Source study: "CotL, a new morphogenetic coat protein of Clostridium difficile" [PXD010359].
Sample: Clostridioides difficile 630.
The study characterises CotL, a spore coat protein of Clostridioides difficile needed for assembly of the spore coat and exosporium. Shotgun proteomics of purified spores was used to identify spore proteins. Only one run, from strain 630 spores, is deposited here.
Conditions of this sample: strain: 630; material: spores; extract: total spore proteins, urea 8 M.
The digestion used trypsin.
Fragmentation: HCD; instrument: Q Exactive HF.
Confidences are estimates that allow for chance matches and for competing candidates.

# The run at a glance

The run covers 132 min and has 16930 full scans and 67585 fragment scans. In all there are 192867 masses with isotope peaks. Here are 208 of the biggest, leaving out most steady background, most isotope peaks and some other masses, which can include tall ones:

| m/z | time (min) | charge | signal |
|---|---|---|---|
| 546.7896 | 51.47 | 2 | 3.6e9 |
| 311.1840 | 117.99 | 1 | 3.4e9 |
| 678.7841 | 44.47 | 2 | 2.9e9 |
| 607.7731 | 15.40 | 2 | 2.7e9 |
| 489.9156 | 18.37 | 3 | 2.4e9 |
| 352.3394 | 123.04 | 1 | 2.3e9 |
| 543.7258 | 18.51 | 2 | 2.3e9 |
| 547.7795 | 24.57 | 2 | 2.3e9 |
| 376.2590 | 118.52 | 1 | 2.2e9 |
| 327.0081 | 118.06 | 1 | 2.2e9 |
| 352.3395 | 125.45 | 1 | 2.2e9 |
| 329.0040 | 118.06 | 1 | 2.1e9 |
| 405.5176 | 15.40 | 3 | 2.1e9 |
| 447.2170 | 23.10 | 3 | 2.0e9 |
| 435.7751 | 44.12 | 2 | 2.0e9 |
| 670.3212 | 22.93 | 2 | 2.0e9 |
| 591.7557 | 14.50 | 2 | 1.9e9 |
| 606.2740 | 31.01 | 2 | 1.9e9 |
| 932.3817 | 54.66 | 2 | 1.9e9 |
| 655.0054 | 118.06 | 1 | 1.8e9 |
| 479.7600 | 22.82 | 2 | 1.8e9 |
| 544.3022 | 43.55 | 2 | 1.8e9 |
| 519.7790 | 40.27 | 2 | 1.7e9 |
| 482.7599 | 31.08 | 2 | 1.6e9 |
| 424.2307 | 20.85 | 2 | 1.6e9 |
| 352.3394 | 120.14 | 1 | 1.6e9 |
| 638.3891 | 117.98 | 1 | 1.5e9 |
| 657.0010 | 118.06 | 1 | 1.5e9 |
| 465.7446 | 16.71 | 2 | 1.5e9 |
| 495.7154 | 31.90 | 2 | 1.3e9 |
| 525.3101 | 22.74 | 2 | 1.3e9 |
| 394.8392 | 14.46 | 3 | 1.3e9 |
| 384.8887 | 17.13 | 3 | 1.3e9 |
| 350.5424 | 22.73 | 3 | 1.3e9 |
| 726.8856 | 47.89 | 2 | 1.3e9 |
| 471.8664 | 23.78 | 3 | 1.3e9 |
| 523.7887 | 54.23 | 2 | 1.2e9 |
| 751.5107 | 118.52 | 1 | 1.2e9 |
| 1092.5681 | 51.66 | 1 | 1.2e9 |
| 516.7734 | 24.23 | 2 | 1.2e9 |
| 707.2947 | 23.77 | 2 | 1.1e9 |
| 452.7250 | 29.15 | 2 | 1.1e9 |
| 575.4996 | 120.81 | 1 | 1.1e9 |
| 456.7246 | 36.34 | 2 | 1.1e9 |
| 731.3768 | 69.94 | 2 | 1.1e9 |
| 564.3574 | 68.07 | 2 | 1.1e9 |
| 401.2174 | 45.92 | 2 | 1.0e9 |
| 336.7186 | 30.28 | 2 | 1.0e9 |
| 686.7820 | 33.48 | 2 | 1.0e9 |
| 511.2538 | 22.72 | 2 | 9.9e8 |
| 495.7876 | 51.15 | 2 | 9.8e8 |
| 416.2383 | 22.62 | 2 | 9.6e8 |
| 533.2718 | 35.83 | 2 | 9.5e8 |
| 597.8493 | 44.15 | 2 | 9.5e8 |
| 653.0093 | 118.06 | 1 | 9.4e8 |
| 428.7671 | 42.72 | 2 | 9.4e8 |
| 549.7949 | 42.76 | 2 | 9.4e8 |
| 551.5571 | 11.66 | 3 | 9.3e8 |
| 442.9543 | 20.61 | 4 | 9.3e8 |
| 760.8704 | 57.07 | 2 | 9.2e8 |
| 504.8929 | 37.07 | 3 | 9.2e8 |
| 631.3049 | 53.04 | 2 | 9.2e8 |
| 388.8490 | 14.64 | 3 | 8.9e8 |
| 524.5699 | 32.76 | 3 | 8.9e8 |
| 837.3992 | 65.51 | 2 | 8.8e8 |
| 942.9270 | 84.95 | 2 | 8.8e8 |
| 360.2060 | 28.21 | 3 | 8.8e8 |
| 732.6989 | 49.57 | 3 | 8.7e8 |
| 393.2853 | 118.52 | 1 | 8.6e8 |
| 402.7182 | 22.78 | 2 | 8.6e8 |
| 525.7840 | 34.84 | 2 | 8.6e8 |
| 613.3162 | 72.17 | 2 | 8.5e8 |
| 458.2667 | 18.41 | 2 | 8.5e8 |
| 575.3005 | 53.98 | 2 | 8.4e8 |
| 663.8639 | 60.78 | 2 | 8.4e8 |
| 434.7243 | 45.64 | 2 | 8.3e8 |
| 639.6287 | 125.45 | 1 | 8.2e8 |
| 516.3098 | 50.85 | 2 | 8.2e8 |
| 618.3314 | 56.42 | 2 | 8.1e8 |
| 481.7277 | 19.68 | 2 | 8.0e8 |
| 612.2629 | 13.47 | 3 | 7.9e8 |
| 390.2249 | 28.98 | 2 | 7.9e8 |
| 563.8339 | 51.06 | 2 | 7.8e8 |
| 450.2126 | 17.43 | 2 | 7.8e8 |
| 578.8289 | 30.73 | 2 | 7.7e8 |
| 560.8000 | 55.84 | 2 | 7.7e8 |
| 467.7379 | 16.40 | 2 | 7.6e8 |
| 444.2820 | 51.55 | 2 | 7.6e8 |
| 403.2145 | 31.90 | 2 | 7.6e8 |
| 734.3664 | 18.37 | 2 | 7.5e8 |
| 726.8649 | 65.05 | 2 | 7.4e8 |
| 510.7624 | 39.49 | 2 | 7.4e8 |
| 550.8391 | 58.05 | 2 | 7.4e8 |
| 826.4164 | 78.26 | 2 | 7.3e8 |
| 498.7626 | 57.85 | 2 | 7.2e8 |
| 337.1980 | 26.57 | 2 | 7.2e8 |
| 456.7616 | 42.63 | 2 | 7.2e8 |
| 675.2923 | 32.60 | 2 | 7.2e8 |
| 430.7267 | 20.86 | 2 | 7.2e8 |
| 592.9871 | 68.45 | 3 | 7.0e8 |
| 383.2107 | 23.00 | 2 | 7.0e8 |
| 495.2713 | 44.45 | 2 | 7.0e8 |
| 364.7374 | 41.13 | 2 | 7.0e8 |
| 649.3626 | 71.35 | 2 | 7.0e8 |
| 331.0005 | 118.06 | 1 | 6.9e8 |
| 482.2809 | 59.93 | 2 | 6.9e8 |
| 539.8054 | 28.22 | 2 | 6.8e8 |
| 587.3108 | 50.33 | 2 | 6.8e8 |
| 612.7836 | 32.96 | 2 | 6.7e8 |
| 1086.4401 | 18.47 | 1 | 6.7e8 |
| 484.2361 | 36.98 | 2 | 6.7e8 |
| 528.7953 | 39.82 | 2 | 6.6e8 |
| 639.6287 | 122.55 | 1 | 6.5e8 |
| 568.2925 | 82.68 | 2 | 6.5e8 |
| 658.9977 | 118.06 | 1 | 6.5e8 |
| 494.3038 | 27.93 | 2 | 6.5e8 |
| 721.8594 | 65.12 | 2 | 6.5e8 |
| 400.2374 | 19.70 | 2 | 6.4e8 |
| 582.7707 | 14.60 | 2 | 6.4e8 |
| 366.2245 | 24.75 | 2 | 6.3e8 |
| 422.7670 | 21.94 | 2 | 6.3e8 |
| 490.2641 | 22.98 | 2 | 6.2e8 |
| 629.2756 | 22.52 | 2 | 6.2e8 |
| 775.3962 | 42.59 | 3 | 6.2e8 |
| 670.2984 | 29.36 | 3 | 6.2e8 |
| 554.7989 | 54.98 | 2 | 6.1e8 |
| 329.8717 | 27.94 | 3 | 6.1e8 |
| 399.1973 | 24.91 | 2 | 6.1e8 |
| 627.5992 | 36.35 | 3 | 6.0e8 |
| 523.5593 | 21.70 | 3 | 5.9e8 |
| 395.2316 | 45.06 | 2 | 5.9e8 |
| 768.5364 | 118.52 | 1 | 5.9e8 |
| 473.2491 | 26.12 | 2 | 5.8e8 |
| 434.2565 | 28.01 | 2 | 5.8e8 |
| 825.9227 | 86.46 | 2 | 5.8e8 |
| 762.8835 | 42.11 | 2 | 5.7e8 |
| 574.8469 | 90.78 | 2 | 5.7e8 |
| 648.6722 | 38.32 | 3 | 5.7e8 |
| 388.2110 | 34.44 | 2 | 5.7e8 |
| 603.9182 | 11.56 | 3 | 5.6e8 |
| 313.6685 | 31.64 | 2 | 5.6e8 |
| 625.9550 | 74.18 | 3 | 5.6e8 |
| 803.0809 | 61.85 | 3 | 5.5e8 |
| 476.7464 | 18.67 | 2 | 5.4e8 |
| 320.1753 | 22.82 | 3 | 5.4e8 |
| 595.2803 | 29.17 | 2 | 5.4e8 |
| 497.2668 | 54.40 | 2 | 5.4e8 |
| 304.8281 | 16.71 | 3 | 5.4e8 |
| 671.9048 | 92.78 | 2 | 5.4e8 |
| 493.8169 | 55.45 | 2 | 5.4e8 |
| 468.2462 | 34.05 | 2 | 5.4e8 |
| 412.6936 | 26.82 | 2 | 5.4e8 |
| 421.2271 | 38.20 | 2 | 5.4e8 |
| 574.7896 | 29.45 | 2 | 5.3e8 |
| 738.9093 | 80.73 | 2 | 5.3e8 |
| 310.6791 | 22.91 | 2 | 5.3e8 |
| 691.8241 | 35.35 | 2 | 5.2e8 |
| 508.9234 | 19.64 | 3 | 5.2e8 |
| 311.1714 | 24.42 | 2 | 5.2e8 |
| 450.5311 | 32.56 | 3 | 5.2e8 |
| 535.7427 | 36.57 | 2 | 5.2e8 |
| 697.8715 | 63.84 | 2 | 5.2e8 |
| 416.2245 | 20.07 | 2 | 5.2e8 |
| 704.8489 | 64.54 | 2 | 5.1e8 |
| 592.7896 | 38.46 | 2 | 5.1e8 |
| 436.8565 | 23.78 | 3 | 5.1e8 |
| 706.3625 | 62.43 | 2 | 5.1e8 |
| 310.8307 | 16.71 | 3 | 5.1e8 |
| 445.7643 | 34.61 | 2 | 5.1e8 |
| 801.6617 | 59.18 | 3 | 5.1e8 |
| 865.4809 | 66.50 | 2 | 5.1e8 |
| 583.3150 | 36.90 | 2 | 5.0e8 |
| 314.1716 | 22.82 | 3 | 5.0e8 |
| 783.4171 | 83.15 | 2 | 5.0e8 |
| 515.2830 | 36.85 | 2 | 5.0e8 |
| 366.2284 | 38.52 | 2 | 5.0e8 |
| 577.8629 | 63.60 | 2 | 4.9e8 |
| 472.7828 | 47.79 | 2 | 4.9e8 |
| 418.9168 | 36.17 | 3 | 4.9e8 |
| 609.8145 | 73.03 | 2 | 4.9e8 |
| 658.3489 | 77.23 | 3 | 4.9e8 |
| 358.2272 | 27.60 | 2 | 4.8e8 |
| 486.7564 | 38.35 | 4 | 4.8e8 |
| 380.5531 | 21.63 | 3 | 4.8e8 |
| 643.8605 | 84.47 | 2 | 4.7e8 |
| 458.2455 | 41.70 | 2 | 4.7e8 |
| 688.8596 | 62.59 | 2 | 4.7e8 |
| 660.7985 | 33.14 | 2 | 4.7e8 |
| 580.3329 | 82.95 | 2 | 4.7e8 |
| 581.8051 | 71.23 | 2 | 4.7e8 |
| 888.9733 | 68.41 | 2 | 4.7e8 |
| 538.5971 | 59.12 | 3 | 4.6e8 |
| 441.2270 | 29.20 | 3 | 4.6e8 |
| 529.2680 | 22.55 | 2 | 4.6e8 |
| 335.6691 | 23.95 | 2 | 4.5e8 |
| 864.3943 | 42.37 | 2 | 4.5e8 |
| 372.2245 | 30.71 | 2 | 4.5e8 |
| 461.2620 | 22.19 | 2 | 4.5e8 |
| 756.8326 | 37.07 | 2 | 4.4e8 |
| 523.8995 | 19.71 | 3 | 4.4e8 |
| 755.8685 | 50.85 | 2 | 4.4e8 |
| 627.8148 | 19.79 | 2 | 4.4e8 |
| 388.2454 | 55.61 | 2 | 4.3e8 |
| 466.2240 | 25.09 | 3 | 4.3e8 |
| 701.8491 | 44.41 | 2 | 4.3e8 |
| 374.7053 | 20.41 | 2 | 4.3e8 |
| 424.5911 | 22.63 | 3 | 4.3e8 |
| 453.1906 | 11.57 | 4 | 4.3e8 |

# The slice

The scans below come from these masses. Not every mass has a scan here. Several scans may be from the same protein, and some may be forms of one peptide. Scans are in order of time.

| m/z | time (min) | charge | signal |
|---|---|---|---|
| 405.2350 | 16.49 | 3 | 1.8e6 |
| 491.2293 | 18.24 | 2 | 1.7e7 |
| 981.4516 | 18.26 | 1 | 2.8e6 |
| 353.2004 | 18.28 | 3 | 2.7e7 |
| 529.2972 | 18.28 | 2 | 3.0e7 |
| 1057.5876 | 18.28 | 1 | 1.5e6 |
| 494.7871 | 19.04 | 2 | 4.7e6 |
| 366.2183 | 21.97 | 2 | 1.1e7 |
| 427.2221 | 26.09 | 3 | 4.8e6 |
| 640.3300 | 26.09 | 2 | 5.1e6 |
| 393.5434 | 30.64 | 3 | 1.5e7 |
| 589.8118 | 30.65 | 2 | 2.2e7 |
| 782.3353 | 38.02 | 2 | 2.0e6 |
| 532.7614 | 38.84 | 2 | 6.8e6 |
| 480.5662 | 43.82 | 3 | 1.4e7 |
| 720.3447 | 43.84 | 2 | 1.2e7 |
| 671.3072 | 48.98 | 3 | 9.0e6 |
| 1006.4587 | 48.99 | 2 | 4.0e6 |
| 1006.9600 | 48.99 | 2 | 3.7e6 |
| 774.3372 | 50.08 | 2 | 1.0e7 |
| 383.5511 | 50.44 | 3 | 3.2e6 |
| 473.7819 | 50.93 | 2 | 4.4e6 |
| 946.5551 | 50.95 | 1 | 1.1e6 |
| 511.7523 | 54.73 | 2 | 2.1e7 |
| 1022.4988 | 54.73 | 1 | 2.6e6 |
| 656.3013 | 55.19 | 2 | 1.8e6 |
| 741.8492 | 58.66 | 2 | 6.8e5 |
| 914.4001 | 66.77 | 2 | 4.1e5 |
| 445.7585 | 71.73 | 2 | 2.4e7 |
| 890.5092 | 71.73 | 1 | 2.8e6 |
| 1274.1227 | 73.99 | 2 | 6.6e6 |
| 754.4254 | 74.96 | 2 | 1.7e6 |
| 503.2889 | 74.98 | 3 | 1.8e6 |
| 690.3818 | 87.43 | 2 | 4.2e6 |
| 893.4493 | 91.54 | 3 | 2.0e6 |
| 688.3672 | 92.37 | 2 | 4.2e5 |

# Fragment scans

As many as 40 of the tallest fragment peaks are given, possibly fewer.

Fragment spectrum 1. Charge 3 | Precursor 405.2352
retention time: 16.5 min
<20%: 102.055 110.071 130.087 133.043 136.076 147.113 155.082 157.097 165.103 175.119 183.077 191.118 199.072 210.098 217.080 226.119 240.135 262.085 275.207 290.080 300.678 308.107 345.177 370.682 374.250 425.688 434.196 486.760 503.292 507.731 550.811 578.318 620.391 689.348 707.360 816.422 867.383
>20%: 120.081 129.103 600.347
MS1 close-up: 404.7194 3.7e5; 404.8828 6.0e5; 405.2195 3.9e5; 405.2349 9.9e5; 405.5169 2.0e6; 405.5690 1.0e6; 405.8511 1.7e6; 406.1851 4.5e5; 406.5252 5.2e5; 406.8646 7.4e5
Labelled peaks: 175.119 (y1), 374.250 (y3), 503.292 (y4), 600.347 (y5), 300.678 (y5^2), 816.422 (y7), 486.760 (y9^2), 550.811 (y10^2), 102.055 (Imm-E)
ID: LKGVSEPEAKR
Match confidence: 0.99
Source protein: GMP synthase [glutamine-hydrolyzing] (guaA, Q18CT8)

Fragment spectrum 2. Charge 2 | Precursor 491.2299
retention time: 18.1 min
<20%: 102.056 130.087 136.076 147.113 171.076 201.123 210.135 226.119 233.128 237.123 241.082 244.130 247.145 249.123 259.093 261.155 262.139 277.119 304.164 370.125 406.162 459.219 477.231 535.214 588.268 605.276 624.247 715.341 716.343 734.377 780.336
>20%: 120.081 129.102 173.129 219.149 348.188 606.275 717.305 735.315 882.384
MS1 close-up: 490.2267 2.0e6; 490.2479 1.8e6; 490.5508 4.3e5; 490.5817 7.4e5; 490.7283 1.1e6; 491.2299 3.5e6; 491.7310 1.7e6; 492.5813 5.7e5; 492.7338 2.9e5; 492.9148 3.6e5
Labelled peaks: 147.113 (y1), 261.155 (y2), 348.188 (y3), 477.231 (y4), 606.275 (y5), 735.315 (y6), 882.384 (y7), 247.145 (b2), 129.102 (y1-18), 130.087 (y1-17), 244.130 (y2-17), 459.219 (y4-18), 588.268 (y5-18), 717.305 (y6-18), 219.149 (a2), 241.082 (internal EE-18), 249.123 (internal FE-28), 259.093 (internal EE), 277.119 (internal FE), 406.162 (internal FEE), 102.056 (Imm-E), 120.081 (Imm-F)
ID: VFEEESNK
Match confidence: 0.99
Source protein: GMP synthase [glutamine-hydrolyzing] (guaA, Q18CT8)

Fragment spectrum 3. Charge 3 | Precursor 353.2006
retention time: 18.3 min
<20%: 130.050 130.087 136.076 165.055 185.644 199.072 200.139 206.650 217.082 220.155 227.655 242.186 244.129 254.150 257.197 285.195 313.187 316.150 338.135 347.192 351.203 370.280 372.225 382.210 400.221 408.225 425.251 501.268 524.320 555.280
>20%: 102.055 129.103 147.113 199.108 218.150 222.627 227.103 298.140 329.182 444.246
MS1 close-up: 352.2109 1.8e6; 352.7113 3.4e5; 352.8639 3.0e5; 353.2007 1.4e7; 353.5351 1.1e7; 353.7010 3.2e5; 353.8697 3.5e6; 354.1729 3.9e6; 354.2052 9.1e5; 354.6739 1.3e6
Relative to scan 1, the neutral mass is about 156.10 Da lighter. Shifted by that mass, divided by the ion's charge: scan 1's y3 to 218.150 (y2 here), y4 to 347.192 (y3 here), y5 to 444.246 (y4 here), y5^2 to 222.627 (y4^2 here).
Labelled peaks: 147.113 (y1), 218.150 (y2), 347.192 (y3), 444.246 (y4), 222.627 (y4^2), 242.186 (b2), 129.103 (y1-18), 130.087 (y1-17), 200.139 (y2-18), 329.182 (y3-18), 555.280 (y5-18), 199.072 (internal SE-18), 199.108 (internal EP-28), 217.082 (internal SE), 227.103 (internal EP), 244.129 (internal GVS), 285.195 (internal KGV), 298.140 (internal PEA), 316.150 (internal VSE), 372.225 (internal KGVS), 102.055 (Imm-E)
ID: LKGVSEPEAK
Match confidence: 0.99
Source protein: GMP synthase [glutamine-hydrolyzing] (guaA, Q18CT8)

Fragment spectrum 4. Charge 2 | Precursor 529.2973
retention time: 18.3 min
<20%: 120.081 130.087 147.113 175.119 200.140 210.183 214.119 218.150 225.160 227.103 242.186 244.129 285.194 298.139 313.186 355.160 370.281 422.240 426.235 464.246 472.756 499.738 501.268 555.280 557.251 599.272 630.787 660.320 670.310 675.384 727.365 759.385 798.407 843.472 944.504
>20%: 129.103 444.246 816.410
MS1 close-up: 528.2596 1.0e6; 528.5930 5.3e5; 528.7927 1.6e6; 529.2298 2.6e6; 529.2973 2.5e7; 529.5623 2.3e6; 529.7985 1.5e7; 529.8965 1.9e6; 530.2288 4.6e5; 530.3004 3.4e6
Same neutral mass as scan 3, at another charge and at about the same time. Shared peaks include scan 3's b2, y1, y2 and y4.
Labelled peaks: 147.113 (y1), 218.150 (y2), 444.246 (y4), 660.320 (y6), 759.385 (y7), 816.410 (y8), 944.504 (y9), 472.756 (y9^2), 242.186 (b2), 129.103 (y1-18), 130.087 (y1-17), 200.140 (y2-18), 426.235 (y4-18), 555.280 (y5-18), 798.407 (y8-18), 464.246 (y9-17^2), 225.160 (b2-17), 227.103 (internal EP), 244.129 (internal GVS), 285.194 (internal KGV), 298.139 (internal PEA)
ID: LKGVSEPEAK
Match confidence: 0.99
Source protein: GMP synthase [glutamine-hydrolyzing] (guaA, Q18CT8)

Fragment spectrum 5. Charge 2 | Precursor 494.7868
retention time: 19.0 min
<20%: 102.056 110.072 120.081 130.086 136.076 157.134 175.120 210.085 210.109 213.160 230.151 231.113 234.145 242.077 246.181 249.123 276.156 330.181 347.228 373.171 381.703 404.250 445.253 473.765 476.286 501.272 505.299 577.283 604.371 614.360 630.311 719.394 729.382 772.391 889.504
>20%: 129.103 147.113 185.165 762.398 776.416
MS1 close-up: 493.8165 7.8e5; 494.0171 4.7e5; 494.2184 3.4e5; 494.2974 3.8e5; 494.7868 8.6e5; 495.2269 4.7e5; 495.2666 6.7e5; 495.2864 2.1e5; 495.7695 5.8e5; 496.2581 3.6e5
Labelled peaks: 147.113 (y1), 276.156 (y2), 404.250 (y3), 505.299 (y4), 604.371 (y5), 719.394 (y6), 776.416 (y7), 889.504 (y8), 445.253 (y8^2), 213.160 (b2), 129.103 (y1-18), 130.086 (y1-17), 185.165 (a2), 230.151 (internal TK), 373.171 (internal GDVT), 102.056 (Imm-E)
ID: VIGDVTKEK
Match confidence: 0.99
Source protein: GMP synthase [glutamine-hydrolyzing] (guaA, Q18CT8)

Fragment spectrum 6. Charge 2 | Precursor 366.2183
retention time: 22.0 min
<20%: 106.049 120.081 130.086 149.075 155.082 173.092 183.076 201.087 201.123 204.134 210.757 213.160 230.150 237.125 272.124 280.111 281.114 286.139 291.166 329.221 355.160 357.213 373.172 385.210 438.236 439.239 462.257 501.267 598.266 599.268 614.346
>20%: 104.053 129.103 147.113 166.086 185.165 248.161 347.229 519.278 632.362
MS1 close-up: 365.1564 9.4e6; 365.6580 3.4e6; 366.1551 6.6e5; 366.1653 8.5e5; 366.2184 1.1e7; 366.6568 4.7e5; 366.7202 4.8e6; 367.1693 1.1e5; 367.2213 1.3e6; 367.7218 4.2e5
Compared with scan 5, this peptide measures about 257.14 Da lighter. Shared peaks include scan 5's b2 and y1. Moved by the same mass: scan 5's y4 to 248.161 (y2 here), y5 to 347.229 (y3 here), y6 to 462.257 (y4 here), y7 to 519.278 (y5 here), y8 to 632.362 (y6 here).
Labelled peaks: 147.113 (y1), 248.161 (y2), 347.229 (y3), 462.257 (y4), 519.278 (y5), 632.362 (y6), 213.160 (b2), 385.210 (b4), 129.103 (y1-18), 130.086 (y1-17), 230.150 (y2-18), 329.221 (y3-18), 501.267 (y5-18), 614.346 (y6-18), 185.165 (a2), 357.213 (prec-18^2), 201.123 (internal VT), 272.124 (internal GDV), 286.139 (internal IGD), 373.172 (internal GDVT)
ID: VIGDVTK
Match confidence: 0.99
Source protein: GMP synthase [glutamine-hydrolyzing] (guaA, Q18CT8)

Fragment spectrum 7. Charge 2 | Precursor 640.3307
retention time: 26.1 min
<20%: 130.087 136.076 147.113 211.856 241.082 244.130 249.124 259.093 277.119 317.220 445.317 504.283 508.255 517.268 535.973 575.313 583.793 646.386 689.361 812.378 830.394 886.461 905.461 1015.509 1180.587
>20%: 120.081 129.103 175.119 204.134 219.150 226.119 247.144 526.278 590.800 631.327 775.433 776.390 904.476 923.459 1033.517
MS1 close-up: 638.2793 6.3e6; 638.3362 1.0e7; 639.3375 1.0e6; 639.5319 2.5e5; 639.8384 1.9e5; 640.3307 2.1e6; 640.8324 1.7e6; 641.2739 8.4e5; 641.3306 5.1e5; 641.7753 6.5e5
Against scan 2, the neutral mass is about 298.20 Da heavier. Shared peaks include that scan's b2 and y1. Moved by the same mass: scan 2's y3 to 646.386 (y6 here), y4 to 775.433 (y7 here), y5 to 904.476 (y8 here), y6 to 1033.517 (y9 here), y7 to 1180.587 (y10 here).
Labelled peaks: 147.113 (y1), 204.134 (y2), 317.220 (y3), 445.317 (y4), 646.386 (y6), 775.433 (y7), 904.476 (y8), 1033.517 (y9), 517.268 (y9^2), 1180.587 (y10), 590.800 (y10^2), 247.144 (b2), 129.103 (y1-18), 130.087 (y1-17), 886.461 (y8-18), 1015.509 (y9-18), 508.255 (y9-18^2), 219.150 (a2), 631.327 (prec-18^2), 241.082 (internal EE-18), 249.124 (internal FE-28), 259.093 (internal EE), 277.119 (internal FE), 120.081 (Imm-F)
ID: VFEEESNKLGK
Match confidence: 0.99
Source protein: GMP synthase [glutamine-hydrolyzing] (guaA, Q18CT8)

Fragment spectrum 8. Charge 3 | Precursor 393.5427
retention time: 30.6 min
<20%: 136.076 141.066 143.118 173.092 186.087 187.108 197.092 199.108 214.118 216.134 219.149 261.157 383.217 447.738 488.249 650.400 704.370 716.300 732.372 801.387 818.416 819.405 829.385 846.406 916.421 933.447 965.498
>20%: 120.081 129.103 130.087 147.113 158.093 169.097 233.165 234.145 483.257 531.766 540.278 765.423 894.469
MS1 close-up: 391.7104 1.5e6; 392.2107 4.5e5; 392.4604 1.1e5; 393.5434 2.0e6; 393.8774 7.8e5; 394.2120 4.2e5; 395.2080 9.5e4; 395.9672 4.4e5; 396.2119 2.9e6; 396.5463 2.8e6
Labelled peaks: 147.113 (y1), 234.145 (y2), 650.400 (y5), 765.423 (y6), 383.217 (y6^2), 894.469 (y7), 447.738 (y7^2), 965.498 (y8), 483.257 (y8^2), 540.278 (y9^2), 214.118 (b2), 129.103 (y1-18), 130.087 (y1-17), 216.134 (y2-18), 531.766 (y9-17^2), 197.092 (b2-17), 158.093 (internal NA-28), 186.087 (internal NA), 120.081 (Imm-F)
ID: VNAEDRFLSK
Match confidence: 0.99
Source protein: GMP synthase [glutamine-hydrolyzing] (guaA, Q18CT8)

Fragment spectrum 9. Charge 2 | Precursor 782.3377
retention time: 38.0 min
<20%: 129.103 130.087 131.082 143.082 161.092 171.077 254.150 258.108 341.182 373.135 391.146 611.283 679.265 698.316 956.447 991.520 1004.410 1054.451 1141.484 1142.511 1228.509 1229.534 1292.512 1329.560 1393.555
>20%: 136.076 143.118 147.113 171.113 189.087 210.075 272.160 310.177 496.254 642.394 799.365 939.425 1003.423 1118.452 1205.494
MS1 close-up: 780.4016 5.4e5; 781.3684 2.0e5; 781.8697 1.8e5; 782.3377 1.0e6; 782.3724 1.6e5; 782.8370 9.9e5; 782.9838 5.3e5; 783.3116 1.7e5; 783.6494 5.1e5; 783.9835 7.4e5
Labelled peaks: 147.113 (y1), 310.177 (y2), 496.254 (y3), 611.283 (y4), 698.316 (y5), 799.365 (y6), 1003.423 (y8), 1118.452 (y9), 1292.512 (y11), 1393.555 (y12), 171.113 (b2), 272.160 (b3), 129.103 (y1-18), 130.087 (y1-17), 939.425 (y8-64), 1054.451 (y9-64), 1141.484 (y10-64), 1228.509 (y11-64), 1329.560 (y12-64), 254.150 (b3-18), 341.182 (b4-18), 143.118 (a2), 161.092 (internal TS-28), 171.077 (internal TS-18), 189.087 (internal TS), 391.146 (internal TSSD), 136.076 (Imm-Y)
ID: AVTSSDGM(+15.99)TSDWYK
Match confidence: 0.99
Source protein: GMP synthase [glutamine-hydrolyzing] (guaA, Q18CT8)

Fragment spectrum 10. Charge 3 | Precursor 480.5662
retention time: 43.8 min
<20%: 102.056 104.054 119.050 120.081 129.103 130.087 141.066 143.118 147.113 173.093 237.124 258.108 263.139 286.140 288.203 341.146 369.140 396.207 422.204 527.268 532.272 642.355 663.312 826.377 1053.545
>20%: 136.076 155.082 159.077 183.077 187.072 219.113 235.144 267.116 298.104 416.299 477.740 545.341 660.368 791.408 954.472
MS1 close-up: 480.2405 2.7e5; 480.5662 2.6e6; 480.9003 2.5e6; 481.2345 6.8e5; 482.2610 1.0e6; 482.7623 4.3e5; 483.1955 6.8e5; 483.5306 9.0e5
Labelled peaks: 147.113 (y1), 416.299 (y3), 545.341 (y4), 660.368 (y5), 791.408 (y6), 396.207 (y6^2), 954.472 (y7), 477.740 (y7^2), 1053.545 (y8), 527.268 (y8^2), 129.103 (y1-18), 130.087 (y1-17), 642.355 (y5-18), 183.077 (b2-18), 298.104 (b3-18), 369.140 (b4-18), 102.056 (a1), 173.093 (a2), 159.077 (internal AD-28), 187.072 (internal AD), 235.144 (internal VY-28), 258.108 (internal ADA), 263.139 (internal VY), 286.140 (internal DAV), 104.054 (Imm-M), 136.076 (Imm-Y)
ID: EADAVYMDELRK
Match confidence: 0.99
Source protein: GMP synthase [glutamine-hydrolyzing] (guaA, Q18CT8)

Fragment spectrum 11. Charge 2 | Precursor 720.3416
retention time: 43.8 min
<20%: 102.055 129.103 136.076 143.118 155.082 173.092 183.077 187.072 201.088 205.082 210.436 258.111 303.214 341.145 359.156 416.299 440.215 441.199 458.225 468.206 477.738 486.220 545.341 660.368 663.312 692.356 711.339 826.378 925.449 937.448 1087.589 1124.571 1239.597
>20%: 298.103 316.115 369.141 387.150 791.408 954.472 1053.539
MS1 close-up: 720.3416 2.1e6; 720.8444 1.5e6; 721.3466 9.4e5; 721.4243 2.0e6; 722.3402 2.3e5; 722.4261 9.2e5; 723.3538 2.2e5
Same neutral mass as scan 10, at another charge and at about the same time. Recurring here: that scan's y3, y4, y5, y6, y7, y7^2 and y8.
Labelled peaks: 303.214 (y2), 416.299 (y3), 545.341 (y4), 660.368 (y5), 791.408 (y6), 954.472 (y7), 477.738 (y7^2), 1053.539 (y8), 1124.571 (y9), 1239.597 (y10), 201.088 (b2), 316.115 (b3), 387.150 (b4), 486.220 (b5), 129.103 (y1-18), 937.448 (y7-17), 183.077 (b2-18), 298.103 (b3-18), 369.141 (b4-18), 468.206 (b5-18), 102.055 (a1), 173.092 (a2), 359.156 (a4), 458.225 (a5), 711.339 (prec-18^2), 187.072 (internal AD), 258.111 (internal ADA), 136.076 (Imm-Y)
ID: EADAVYMDELRK
Match confidence: 0.90
Source protein: GMP synthase [glutamine-hydrolyzing] (guaA, Q18CT8)

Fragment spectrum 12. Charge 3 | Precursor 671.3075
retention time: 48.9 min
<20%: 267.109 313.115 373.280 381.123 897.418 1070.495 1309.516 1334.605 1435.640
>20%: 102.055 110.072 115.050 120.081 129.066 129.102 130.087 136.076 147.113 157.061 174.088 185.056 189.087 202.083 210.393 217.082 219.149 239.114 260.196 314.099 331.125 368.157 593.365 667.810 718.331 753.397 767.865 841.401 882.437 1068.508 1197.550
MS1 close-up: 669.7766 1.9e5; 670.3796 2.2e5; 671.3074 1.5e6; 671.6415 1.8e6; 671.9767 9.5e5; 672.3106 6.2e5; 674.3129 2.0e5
Labelled peaks: 147.113 (y1), 260.196 (y2), 373.280 (y3), 593.365 (y5), 753.397 (y6), 882.437 (y7), 1068.508 (y9), 1197.550 (y10), 1334.605 (y11), 667.810 (y11^2), 1435.640 (y12), 718.331 (y12^2), 767.865 (y13^2), 841.401 (y14^2), 202.083 (b2), 331.125 (b3), 129.102 (y1-18), 130.087 (y1-17), 897.418 (y15-17^2), 185.056 (b2-17), 313.115 (b3-18), 314.099 (b3-17), 174.088 (a2), 189.087 (internal SE-28), 217.082 (internal SE), 239.114 (internal TH), 267.109 (internal HE), 368.157 (internal THE), 381.123 (internal C(+57.02)GY), 102.055 (Imm-E), 110.072 (Imm-H), 120.081 (Imm-F), 136.076 (Imm-Y)
ID: NSEFVTHEGEEC(+57.02)GYIIK
Match confidence: 0.99
Source protein: Transcriptional regulator, RmlC-type (CD630_16440, Q186J9)

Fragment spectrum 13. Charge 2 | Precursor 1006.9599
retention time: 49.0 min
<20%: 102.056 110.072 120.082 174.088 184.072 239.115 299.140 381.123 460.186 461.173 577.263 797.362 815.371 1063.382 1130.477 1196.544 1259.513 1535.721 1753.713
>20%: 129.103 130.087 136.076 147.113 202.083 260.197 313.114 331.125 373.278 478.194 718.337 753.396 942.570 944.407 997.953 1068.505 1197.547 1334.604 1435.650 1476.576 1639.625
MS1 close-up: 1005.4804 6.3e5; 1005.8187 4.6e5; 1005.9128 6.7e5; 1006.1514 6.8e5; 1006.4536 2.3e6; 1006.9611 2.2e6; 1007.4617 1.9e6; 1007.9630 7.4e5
Labelled peaks: 147.113 (y1), 260.197 (y2), 373.278 (y3), 753.396 (y6), 1068.505 (y9), 1197.547 (y10), 1334.604 (y11), 1435.650 (y12), 718.337 (y12^2), 202.083 (b2), 331.125 (b3), 478.194 (b4), 577.263 (b5), 815.371 (b7), 944.407 (b8), 1130.477 (b10), 1259.513 (b11), 1476.576 (b13), 1639.625 (b14), 129.103 (y1-18), 130.087 (y1-17), 184.072 (b2-18), 313.114 (b3-18), 460.186 (b4-18), 797.362 (b7-18), 174.088 (a2), 997.953 (prec-17^2), 239.115 (internal TH), 381.123 (internal C(+57.02)GY), 102.056 (Imm-E), 110.072 (Imm-H), 120.082 (Imm-F), 136.076 (Imm-Y)
ID: NSEFVTHEGEEC(+57.02)GYIIK at M+1
Match confidence: 0.99
Source protein: Transcriptional regulator, RmlC-type (CD630_16440, Q186J9)

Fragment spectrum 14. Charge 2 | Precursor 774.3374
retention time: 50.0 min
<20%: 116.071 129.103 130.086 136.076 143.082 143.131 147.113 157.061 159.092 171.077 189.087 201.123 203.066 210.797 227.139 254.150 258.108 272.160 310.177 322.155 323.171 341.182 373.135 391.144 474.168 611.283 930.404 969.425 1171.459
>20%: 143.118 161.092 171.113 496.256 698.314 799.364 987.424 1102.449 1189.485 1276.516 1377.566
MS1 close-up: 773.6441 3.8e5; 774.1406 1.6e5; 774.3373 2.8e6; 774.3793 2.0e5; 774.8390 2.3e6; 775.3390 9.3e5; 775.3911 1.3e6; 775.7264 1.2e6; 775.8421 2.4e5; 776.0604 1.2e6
Compared with scan 9, the neutral mass is about 16.00 Da lighter. Recurring here: scan 9's b2, b3, y1, y2, y3, y4, y5 and y6. Shifted by that mass: scan 9's y8 to 987.424, y9 to 1102.449, y11 to 1276.516, y12 to 1377.566.
Labelled peaks: 147.113 (y1), 310.177 (y2), 496.256 (y3), 611.283 (y4), 698.314 (y5), 799.364 (y6), 930.404 (y7), 987.424 (y8), 1102.449 (y9), 1189.485 (y10), 1276.516 (y11), 1377.566 (y12), 171.113 (b2), 272.160 (b3), 129.103 (y1-18), 130.086 (y1-17), 254.150 (b3-18), 341.182 (b4-18), 143.118 (a2), 161.092 (internal TS-28), 171.077 (internal TS-18), 189.087 (internal TS), 201.123 (internal VT), 203.066 (internal SD), 391.144 (internal TSSD), 136.076 (Imm-Y), 159.092 (Imm-W)
ID: AVTSSDGMTSDWYK
Match confidence: 0.99
Source protein: GMP synthase [glutamine-hydrolyzing] (guaA, Q18CT8)

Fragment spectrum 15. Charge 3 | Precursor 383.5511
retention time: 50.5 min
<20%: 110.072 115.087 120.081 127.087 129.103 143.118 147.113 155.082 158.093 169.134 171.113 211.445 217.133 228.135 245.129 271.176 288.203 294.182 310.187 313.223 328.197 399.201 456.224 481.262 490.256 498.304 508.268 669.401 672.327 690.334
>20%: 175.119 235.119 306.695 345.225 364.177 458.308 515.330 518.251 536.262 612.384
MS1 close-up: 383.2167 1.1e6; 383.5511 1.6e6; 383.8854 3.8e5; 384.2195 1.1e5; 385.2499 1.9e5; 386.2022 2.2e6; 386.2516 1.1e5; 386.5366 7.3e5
Labelled peaks: 175.119 (y1), 288.203 (y2), 345.225 (y3), 458.308 (y4), 515.330 (y5), 612.384 (y6), 306.695 (y6^2), 669.401 (y7), 235.119 (b2), 536.262 (b5), 690.334 (b7), 158.093 (y1-17), 271.176 (y2-17), 328.197 (y3-17), 498.304 (y5-17), 364.177 (b3-18), 518.251 (b5-18), 672.327 (b7-18), 508.268 (a5), 127.087 (internal PG-28), 143.118 (internal GL-28), 155.082 (internal PG), 171.113 (internal GL), 217.133 (internal PF-28), 228.135 (internal GLG), 245.129 (internal PF), 399.201 (internal PFPG), 110.072 (Imm-H), 120.081 (Imm-F)
ID: HPFPGPGLGIR at M+1
Match confidence: 0.99
Source protein: GMP synthase [glutamine-hydrolyzing] (guaA, Q18CT8)

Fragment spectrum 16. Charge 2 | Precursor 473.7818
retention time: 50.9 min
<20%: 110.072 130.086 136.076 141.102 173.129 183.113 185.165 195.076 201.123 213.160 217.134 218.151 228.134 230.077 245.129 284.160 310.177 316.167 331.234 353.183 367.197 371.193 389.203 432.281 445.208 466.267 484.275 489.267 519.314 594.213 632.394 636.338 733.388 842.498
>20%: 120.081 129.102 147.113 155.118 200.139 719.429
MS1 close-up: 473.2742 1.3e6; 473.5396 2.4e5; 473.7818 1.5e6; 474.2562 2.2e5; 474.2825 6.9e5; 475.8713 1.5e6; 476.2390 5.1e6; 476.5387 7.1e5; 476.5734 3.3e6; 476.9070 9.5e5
Labelled peaks: 147.113 (y1), 218.151 (y2), 331.234 (y3), 432.281 (y4), 519.314 (y5), 632.394 (y6), 719.429 (y7), 228.134 (b2), 129.102 (y1-18), 130.086 (y1-17), 201.123 (y2-17), 200.139 (a2), 389.203 (internal SIST)
ID: NISISTLAK
Match confidence: 0.99
Source protein: Transcriptional regulator, RmlC-type (CD630_16440, Q186J9)

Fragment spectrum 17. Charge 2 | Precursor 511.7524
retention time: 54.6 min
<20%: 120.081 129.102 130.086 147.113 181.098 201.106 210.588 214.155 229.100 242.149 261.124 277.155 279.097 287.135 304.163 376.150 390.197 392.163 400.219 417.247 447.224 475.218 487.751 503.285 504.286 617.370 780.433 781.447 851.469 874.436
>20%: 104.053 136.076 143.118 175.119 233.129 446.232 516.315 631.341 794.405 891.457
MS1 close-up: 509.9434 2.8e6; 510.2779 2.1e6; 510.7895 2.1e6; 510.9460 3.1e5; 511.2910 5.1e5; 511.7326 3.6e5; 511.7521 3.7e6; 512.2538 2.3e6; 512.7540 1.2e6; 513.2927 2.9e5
Labelled peaks: 175.119 (y1), 304.163 (y2), 417.247 (y3), 516.315 (y4), 631.341 (y5), 794.405 (y6), 891.457 (y7), 446.232 (y7^2), 229.100 (b2), 392.163 (b3), 287.135 (y2-17), 400.219 (y3-17), 874.436 (y7-17), 201.106 (a2), 233.129 (internal PY-28), 261.124 (internal PY), 279.097 (internal YD), 376.150 (internal PYD), 475.218 (internal PYDV), 104.053 (Imm-M), 136.076 (Imm-Y)
ID: MPYDVLER
Match confidence: 0.99
Source protein: GMP synthase [glutamine-hydrolyzing] (guaA, Q18CT8)

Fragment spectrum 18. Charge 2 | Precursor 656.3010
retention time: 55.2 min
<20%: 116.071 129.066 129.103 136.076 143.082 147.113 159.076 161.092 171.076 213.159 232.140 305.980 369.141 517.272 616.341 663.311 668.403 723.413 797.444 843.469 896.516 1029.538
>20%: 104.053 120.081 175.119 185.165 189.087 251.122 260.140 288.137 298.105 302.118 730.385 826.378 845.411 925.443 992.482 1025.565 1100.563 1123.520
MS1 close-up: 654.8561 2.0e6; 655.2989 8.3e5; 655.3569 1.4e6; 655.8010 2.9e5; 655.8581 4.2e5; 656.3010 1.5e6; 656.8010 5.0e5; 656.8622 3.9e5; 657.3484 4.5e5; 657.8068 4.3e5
Relative to scan 11, the neutral mass is about 128.08 Da lighter. Shifted by that mass: scan 11's y6 to 663.311 (y5 here), y7 to 826.378 (y6 here), y8 to 925.443 (y7 here).
Labelled peaks: 175.119 (y1), 663.311 (y5), 826.378 (y6), 925.443 (y7), 298.105 (b3-18), 369.141 (b4-18), 104.053 (Imm-M), 136.076 (Imm-Y)
ID: EADAVYMDELR
Match confidence: 0.90
Source protein: GMP synthase [glutamine-hydrolyzing] (guaA, Q18CT8)

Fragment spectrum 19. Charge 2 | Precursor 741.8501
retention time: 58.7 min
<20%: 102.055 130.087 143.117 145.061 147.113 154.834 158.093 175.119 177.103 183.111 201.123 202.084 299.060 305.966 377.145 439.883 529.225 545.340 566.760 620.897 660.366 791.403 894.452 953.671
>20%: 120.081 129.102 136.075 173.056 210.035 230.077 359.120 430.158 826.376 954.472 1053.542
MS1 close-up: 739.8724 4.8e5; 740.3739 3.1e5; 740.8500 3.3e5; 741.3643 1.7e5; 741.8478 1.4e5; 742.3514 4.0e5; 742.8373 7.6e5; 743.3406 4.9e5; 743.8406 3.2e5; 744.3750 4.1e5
Against scan 10, the neutral mass is about 43.01 Da heavier. Recurring here: that scan's y1, y4, y5, y6, y7 and y8.
Labelled peaks: 147.113 (y1), 545.340 (y4), 660.366 (y5), 791.403 (y6), 954.472 (y7), 1053.542 (y8), 173.056 (b1), 359.120 (b3), 430.158 (b4), 529.225 (b5), 129.102 (y1-18), 130.087 (y1-17), 145.061 (a1), 102.055 (Imm-E), 136.075 (Imm-Y)
ID: (+43.01)-EADAVYMDELRK
Match confidence: 0.90
Source protein: GMP synthase [glutamine-hydrolyzing] (guaA, Q18CT8)

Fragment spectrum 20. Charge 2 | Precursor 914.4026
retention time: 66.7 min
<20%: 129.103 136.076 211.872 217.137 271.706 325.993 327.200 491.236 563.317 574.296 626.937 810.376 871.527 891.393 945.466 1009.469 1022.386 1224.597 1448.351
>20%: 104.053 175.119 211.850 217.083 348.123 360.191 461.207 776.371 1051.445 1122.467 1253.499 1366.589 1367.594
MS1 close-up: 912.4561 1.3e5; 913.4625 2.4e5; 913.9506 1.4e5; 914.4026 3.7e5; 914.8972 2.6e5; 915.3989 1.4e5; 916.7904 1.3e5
Labelled peaks: none
ID: no reliable match
Part of the spectrum fits: TDMIIMAC(+57.02)DQC(+57.02)AIER, 2+, precursor 913.89. Ions: 175.119 (y1), 217.083 (b2), 348.123 (b3), 461.207 (b4), 776.371 (b7), 891.393 (y7), 1122.467 (y9), 1253.499 (y10), 1366.589 (y11)

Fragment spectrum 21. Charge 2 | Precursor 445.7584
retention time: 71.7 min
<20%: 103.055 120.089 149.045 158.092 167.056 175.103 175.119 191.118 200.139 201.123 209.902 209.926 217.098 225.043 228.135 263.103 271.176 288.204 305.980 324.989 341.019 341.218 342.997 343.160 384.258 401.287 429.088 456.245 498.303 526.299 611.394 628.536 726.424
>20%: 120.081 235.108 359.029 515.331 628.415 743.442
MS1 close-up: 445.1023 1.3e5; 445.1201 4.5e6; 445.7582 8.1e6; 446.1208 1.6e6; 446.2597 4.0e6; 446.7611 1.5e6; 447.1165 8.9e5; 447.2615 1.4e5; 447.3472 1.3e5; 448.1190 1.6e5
Labelled peaks: 175.119 (y1), 288.204 (y2), 401.287 (y3), 515.331 (y4), 628.415 (y5), 743.442 (y6), 263.103 (b2), 158.092 (y1-17), 271.176 (y2-17), 384.258 (y3-17), 498.303 (y4-17), 611.394 (y5-17), 235.108 (a2), 200.139 (internal IN-28), 228.135 (internal IN), 341.218 (internal INL), 343.160 (internal DIN), 456.245 (internal DINL), 120.081 (Imm-F)
ID: FDINLIR
Match confidence: 0.99
Source protein: GMP synthase [glutamine-hydrolyzing] (guaA, Q18CT8)

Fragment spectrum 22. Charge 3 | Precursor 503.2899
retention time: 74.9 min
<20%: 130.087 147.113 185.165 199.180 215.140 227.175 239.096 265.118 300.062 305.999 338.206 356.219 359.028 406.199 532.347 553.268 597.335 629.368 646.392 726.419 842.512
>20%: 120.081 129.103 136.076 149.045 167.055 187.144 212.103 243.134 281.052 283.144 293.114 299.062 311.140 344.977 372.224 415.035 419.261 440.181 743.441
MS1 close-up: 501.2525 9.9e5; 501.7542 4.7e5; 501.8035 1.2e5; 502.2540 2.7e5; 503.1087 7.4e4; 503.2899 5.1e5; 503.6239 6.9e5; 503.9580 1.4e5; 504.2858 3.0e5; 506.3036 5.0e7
Labelled peaks: 147.113 (y1), 419.261 (y4), 532.347 (y5), 646.392 (y6), 743.441 (y7), 372.224 (y7^2), 842.512 (y8), 311.140 (b2), 440.181 (b3), 553.268 (b4), 129.103 (y1-18), 130.087 (y1-17), 629.368 (y6-17), 726.419 (y7-17), 283.144 (a2), 199.180 (internal LL-28), 212.103 (internal PN), 215.140 (internal EL-28), 227.175 (internal LL), 243.134 (internal EL), 265.118 (internal YE-28), 293.114 (internal YE), 338.206 (internal ELL-18), 356.219 (internal ELL), 406.199 (internal YEL), 597.335 (internal PNLSGK), 120.081 (Imm-F), 136.076 (Imm-Y)
ID: FYELLVPNLSGKK
Match confidence: 0.99
Source protein: Transcriptional regulator, RmlC-type (CD630_16440, Q186J9)

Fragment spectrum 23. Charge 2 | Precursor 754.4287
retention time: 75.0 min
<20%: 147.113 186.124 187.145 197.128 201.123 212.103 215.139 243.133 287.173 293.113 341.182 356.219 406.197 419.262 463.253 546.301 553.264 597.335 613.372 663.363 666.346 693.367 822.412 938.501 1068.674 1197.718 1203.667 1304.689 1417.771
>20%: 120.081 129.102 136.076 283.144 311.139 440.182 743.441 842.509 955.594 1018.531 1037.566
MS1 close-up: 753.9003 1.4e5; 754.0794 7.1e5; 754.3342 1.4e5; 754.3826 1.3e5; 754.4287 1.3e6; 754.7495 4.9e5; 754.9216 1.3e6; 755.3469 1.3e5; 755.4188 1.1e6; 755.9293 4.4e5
The same neutral mass as scan 22, in a different charge state and at about the same time. Recurring here: that scan's b2, b3, b4, y1, y4, y7 and y8.
Labelled peaks: 147.113 (y1), 419.262 (y4), 743.441 (y7), 842.509 (y8), 955.594 (y9), 1068.674 (y10), 1197.718 (y11), 311.139 (b2), 440.182 (b3), 553.264 (b4), 666.346 (b5), 129.102 (y1-18), 283.144 (a2), 186.124 (internal GK), 197.128 (internal VP), 201.123 (internal LS), 212.103 (internal PN), 215.139 (internal EL-28), 243.133 (internal EL), 293.113 (internal YE), 356.219 (internal ELL), 406.197 (internal YEL), 597.335 (internal PNLSGK), 120.081 (Imm-F), 136.076 (Imm-Y)
ID: FYELLVPNLSGKK
Match confidence: 0.99
Source protein: Transcriptional regulator, RmlC-type (CD630_16440, Q186J9)

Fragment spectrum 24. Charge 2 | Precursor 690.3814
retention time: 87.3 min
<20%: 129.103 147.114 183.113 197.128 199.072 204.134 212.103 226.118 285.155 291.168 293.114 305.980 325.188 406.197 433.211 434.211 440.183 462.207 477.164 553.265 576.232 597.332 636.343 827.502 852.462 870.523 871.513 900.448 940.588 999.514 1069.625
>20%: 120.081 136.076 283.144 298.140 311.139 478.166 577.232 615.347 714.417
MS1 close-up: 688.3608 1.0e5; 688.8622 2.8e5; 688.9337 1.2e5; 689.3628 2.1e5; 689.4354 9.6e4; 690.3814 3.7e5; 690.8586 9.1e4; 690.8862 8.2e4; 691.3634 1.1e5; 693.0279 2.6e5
Against scan 23, the neutral mass is about 128.09 Da lighter. Shared peaks include that scan's b2, b3, b4 and y1. Moved by the same mass: scan 23's y4 to 291.168 (y3 here), y7 to 615.347 (y6 here), y8 to 714.417 (y7 here), y9 to 827.502 (y8 here), y10 to 940.588 (y9 here).
Labelled peaks: 147.114 (y1), 204.134 (y2), 291.168 (y3), 615.347 (y6), 714.417 (y7), 827.502 (y8), 940.588 (y9), 1069.625 (y10), 311.139 (b2), 440.183 (b3), 553.265 (b4), 129.103 (y1-18), 597.332 (y6-18), 283.144 (a2), 197.128 (internal VP), 212.103 (internal PN), 293.114 (internal YE), 325.188 (internal PNL), 406.197 (internal YEL), 120.081 (Imm-F), 136.076 (Imm-Y)
ID: FYELLVPNLSGK
Match confidence: 0.99
Source protein: Transcriptional regulator, RmlC-type (CD630_16440, Q186J9)

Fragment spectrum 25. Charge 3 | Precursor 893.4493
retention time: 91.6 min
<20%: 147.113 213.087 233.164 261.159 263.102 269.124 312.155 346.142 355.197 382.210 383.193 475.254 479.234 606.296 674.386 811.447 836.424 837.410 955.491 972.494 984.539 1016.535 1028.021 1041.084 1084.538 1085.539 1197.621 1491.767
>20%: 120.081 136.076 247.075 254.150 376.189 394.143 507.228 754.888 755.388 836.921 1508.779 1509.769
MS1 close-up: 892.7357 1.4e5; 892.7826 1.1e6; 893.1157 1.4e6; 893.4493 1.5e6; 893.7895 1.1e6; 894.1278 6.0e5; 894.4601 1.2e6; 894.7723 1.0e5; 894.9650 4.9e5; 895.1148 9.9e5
Labelled peaks: 147.113 (y1), 674.386 (y7), 811.447 (y8), 955.491 (y10), 1084.538 (y11), 1197.621 (y12), 1508.779 (y15), 754.888 (y15^2), 836.424 (y16^2), 247.075 (b2), 394.143 (b3), 507.228 (b4), 606.296 (b5), 479.234 (a4), 213.087 (internal PD), 233.164 (internal FL-28), 261.159 (internal FL), 263.102 (internal DF), 312.155 (internal PDV), 376.189 (internal DFL), 475.254 (internal DFLV), 120.081 (Imm-F), 136.076 (Imm-Y), 755.388 (y15^2+i), 836.921 (y16^2+i), 1085.539 (y11+i), 1509.769 (y15+i)
ID: MDFLVQGTIYPDVIESGHGNAATIK at M+2
Match confidence: 0.98
Source protein: GMP synthase [glutamine-hydrolyzing] (guaA, Q18CT8)

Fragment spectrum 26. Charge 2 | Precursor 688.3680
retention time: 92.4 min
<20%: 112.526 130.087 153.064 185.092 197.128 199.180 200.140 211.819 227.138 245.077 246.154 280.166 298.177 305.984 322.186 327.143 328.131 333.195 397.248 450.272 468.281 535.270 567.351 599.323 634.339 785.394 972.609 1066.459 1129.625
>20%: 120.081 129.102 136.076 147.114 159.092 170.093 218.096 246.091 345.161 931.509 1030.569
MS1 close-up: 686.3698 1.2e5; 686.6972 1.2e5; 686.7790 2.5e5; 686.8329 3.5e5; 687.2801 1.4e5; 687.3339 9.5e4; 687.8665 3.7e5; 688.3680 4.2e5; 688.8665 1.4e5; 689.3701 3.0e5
Labelled peaks: 147.114 (y1), 333.195 (y2), 535.270 (y4), 634.339 (y5), 931.509 (y8), 1030.569 (y9), 246.091 (b2), 345.161 (b3), 129.102 (y1-18), 130.087 (y1-17), 327.143 (b3-18), 328.131 (b3-17), 218.096 (a2), 185.092 (internal PS), 197.128 (internal VP), 280.166 (internal PSI-18), 298.177 (internal PSI), 397.248 (internal VPSI), 468.281 (internal PSIVA), 599.323 (internal PSIVAM), 159.092 (Imm-W)
ID: NMVVPSIVAMWK at M+1
Match confidence: 0.99
Source protein: Transcriptional regulator, RmlC-type (CD630_16440, Q186J9)

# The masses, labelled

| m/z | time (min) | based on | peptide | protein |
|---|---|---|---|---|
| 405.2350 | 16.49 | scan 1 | LKGVSEPEAKR | guaA |
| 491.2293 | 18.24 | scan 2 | VFEEESNK | guaA |
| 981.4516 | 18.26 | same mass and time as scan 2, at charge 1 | VFEEESNK | guaA |
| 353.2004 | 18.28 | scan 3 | LKGVSEPEAK | guaA |
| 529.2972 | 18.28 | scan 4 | LKGVSEPEAK | guaA |
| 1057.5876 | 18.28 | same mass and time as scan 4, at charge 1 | LKGVSEPEAK | guaA |
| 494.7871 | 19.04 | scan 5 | VIGDVTKEK | guaA |
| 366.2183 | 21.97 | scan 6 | VIGDVTK | guaA |
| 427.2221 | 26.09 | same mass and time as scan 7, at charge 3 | VFEEESNKLGK | guaA |
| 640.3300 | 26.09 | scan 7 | VFEEESNKLGK | guaA |
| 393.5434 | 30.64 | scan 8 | VNAEDRFLSK | guaA |
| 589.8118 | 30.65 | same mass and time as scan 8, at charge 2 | VNAEDRFLSK | guaA |
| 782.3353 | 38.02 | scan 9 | AVTSSDGM(+15.99)TSDWYK | guaA |
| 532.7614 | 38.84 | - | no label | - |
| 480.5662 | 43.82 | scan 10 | EADAVYMDELRK | guaA |
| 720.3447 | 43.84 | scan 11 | EADAVYMDELRK | guaA |
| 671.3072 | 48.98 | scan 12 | NSEFVTHEGEEC(+57.02)GYIIK | Transcriptional regulator, RmlC-type (Q186J9) |
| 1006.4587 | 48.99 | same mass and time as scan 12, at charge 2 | NSEFVTHEGEEC(+57.02)GYIIK | Transcriptional regulator, RmlC-type (Q186J9) |
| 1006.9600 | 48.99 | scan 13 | NSEFVTHEGEEC(+57.02)GYIIK at M+1 | Transcriptional regulator, RmlC-type (Q186J9) |
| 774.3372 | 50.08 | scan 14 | AVTSSDGMTSDWYK | guaA |
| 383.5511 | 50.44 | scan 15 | HPFPGPGLGIR at M+1 | guaA |
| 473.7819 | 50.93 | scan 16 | NISISTLAK | Transcriptional regulator, RmlC-type (Q186J9) |
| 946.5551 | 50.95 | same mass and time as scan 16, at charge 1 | NISISTLAK | Transcriptional regulator, RmlC-type (Q186J9) |
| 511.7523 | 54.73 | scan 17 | MPYDVLER | guaA |
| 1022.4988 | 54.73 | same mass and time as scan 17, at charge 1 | MPYDVLER | guaA |
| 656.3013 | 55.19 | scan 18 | EADAVYMDELR | guaA |
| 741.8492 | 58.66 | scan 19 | (+43.01)-EADAVYMDELRK | guaA |
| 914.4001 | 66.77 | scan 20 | no label | - |
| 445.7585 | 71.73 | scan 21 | FDINLIR | guaA |
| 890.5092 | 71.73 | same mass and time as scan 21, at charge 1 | FDINLIR | guaA |
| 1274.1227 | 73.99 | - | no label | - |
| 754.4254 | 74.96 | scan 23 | FYELLVPNLSGKK | Transcriptional regulator, RmlC-type (Q186J9) |
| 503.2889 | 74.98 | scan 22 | FYELLVPNLSGKK | Transcriptional regulator, RmlC-type (Q186J9) |
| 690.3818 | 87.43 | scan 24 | FYELLVPNLSGK | Transcriptional regulator, RmlC-type (Q186J9) |
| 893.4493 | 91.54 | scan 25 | MDFLVQGTIYPDVIESGHGNAATIK at M+2 | guaA |
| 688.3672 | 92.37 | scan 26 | NMVVPSIVAMWK at M+1 | Transcriptional regulator, RmlC-type (Q186J9) |

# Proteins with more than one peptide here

- Scans 1, 2, 3, 4, 5, 6, 7, 8, 9, 10, 11, 14, 15, 17, 18, 19, 21 and 25: 14 peptides of GMP synthase [glutamine-hydrolyzing] (guaA, Q18CT8). These scans cover residues 269-296, 306-341, 387-406, 412-423 and 460-481 of its 511 residues.
- Scans 12, 13, 16, 22, 23, 24 and 26: 5 peptides of Transcriptional regulator, RmlC-type (CD630_16440, Q186J9). These scans cover residues 20-28, 43-54, 95-107 and 122-138 of its 187 residues.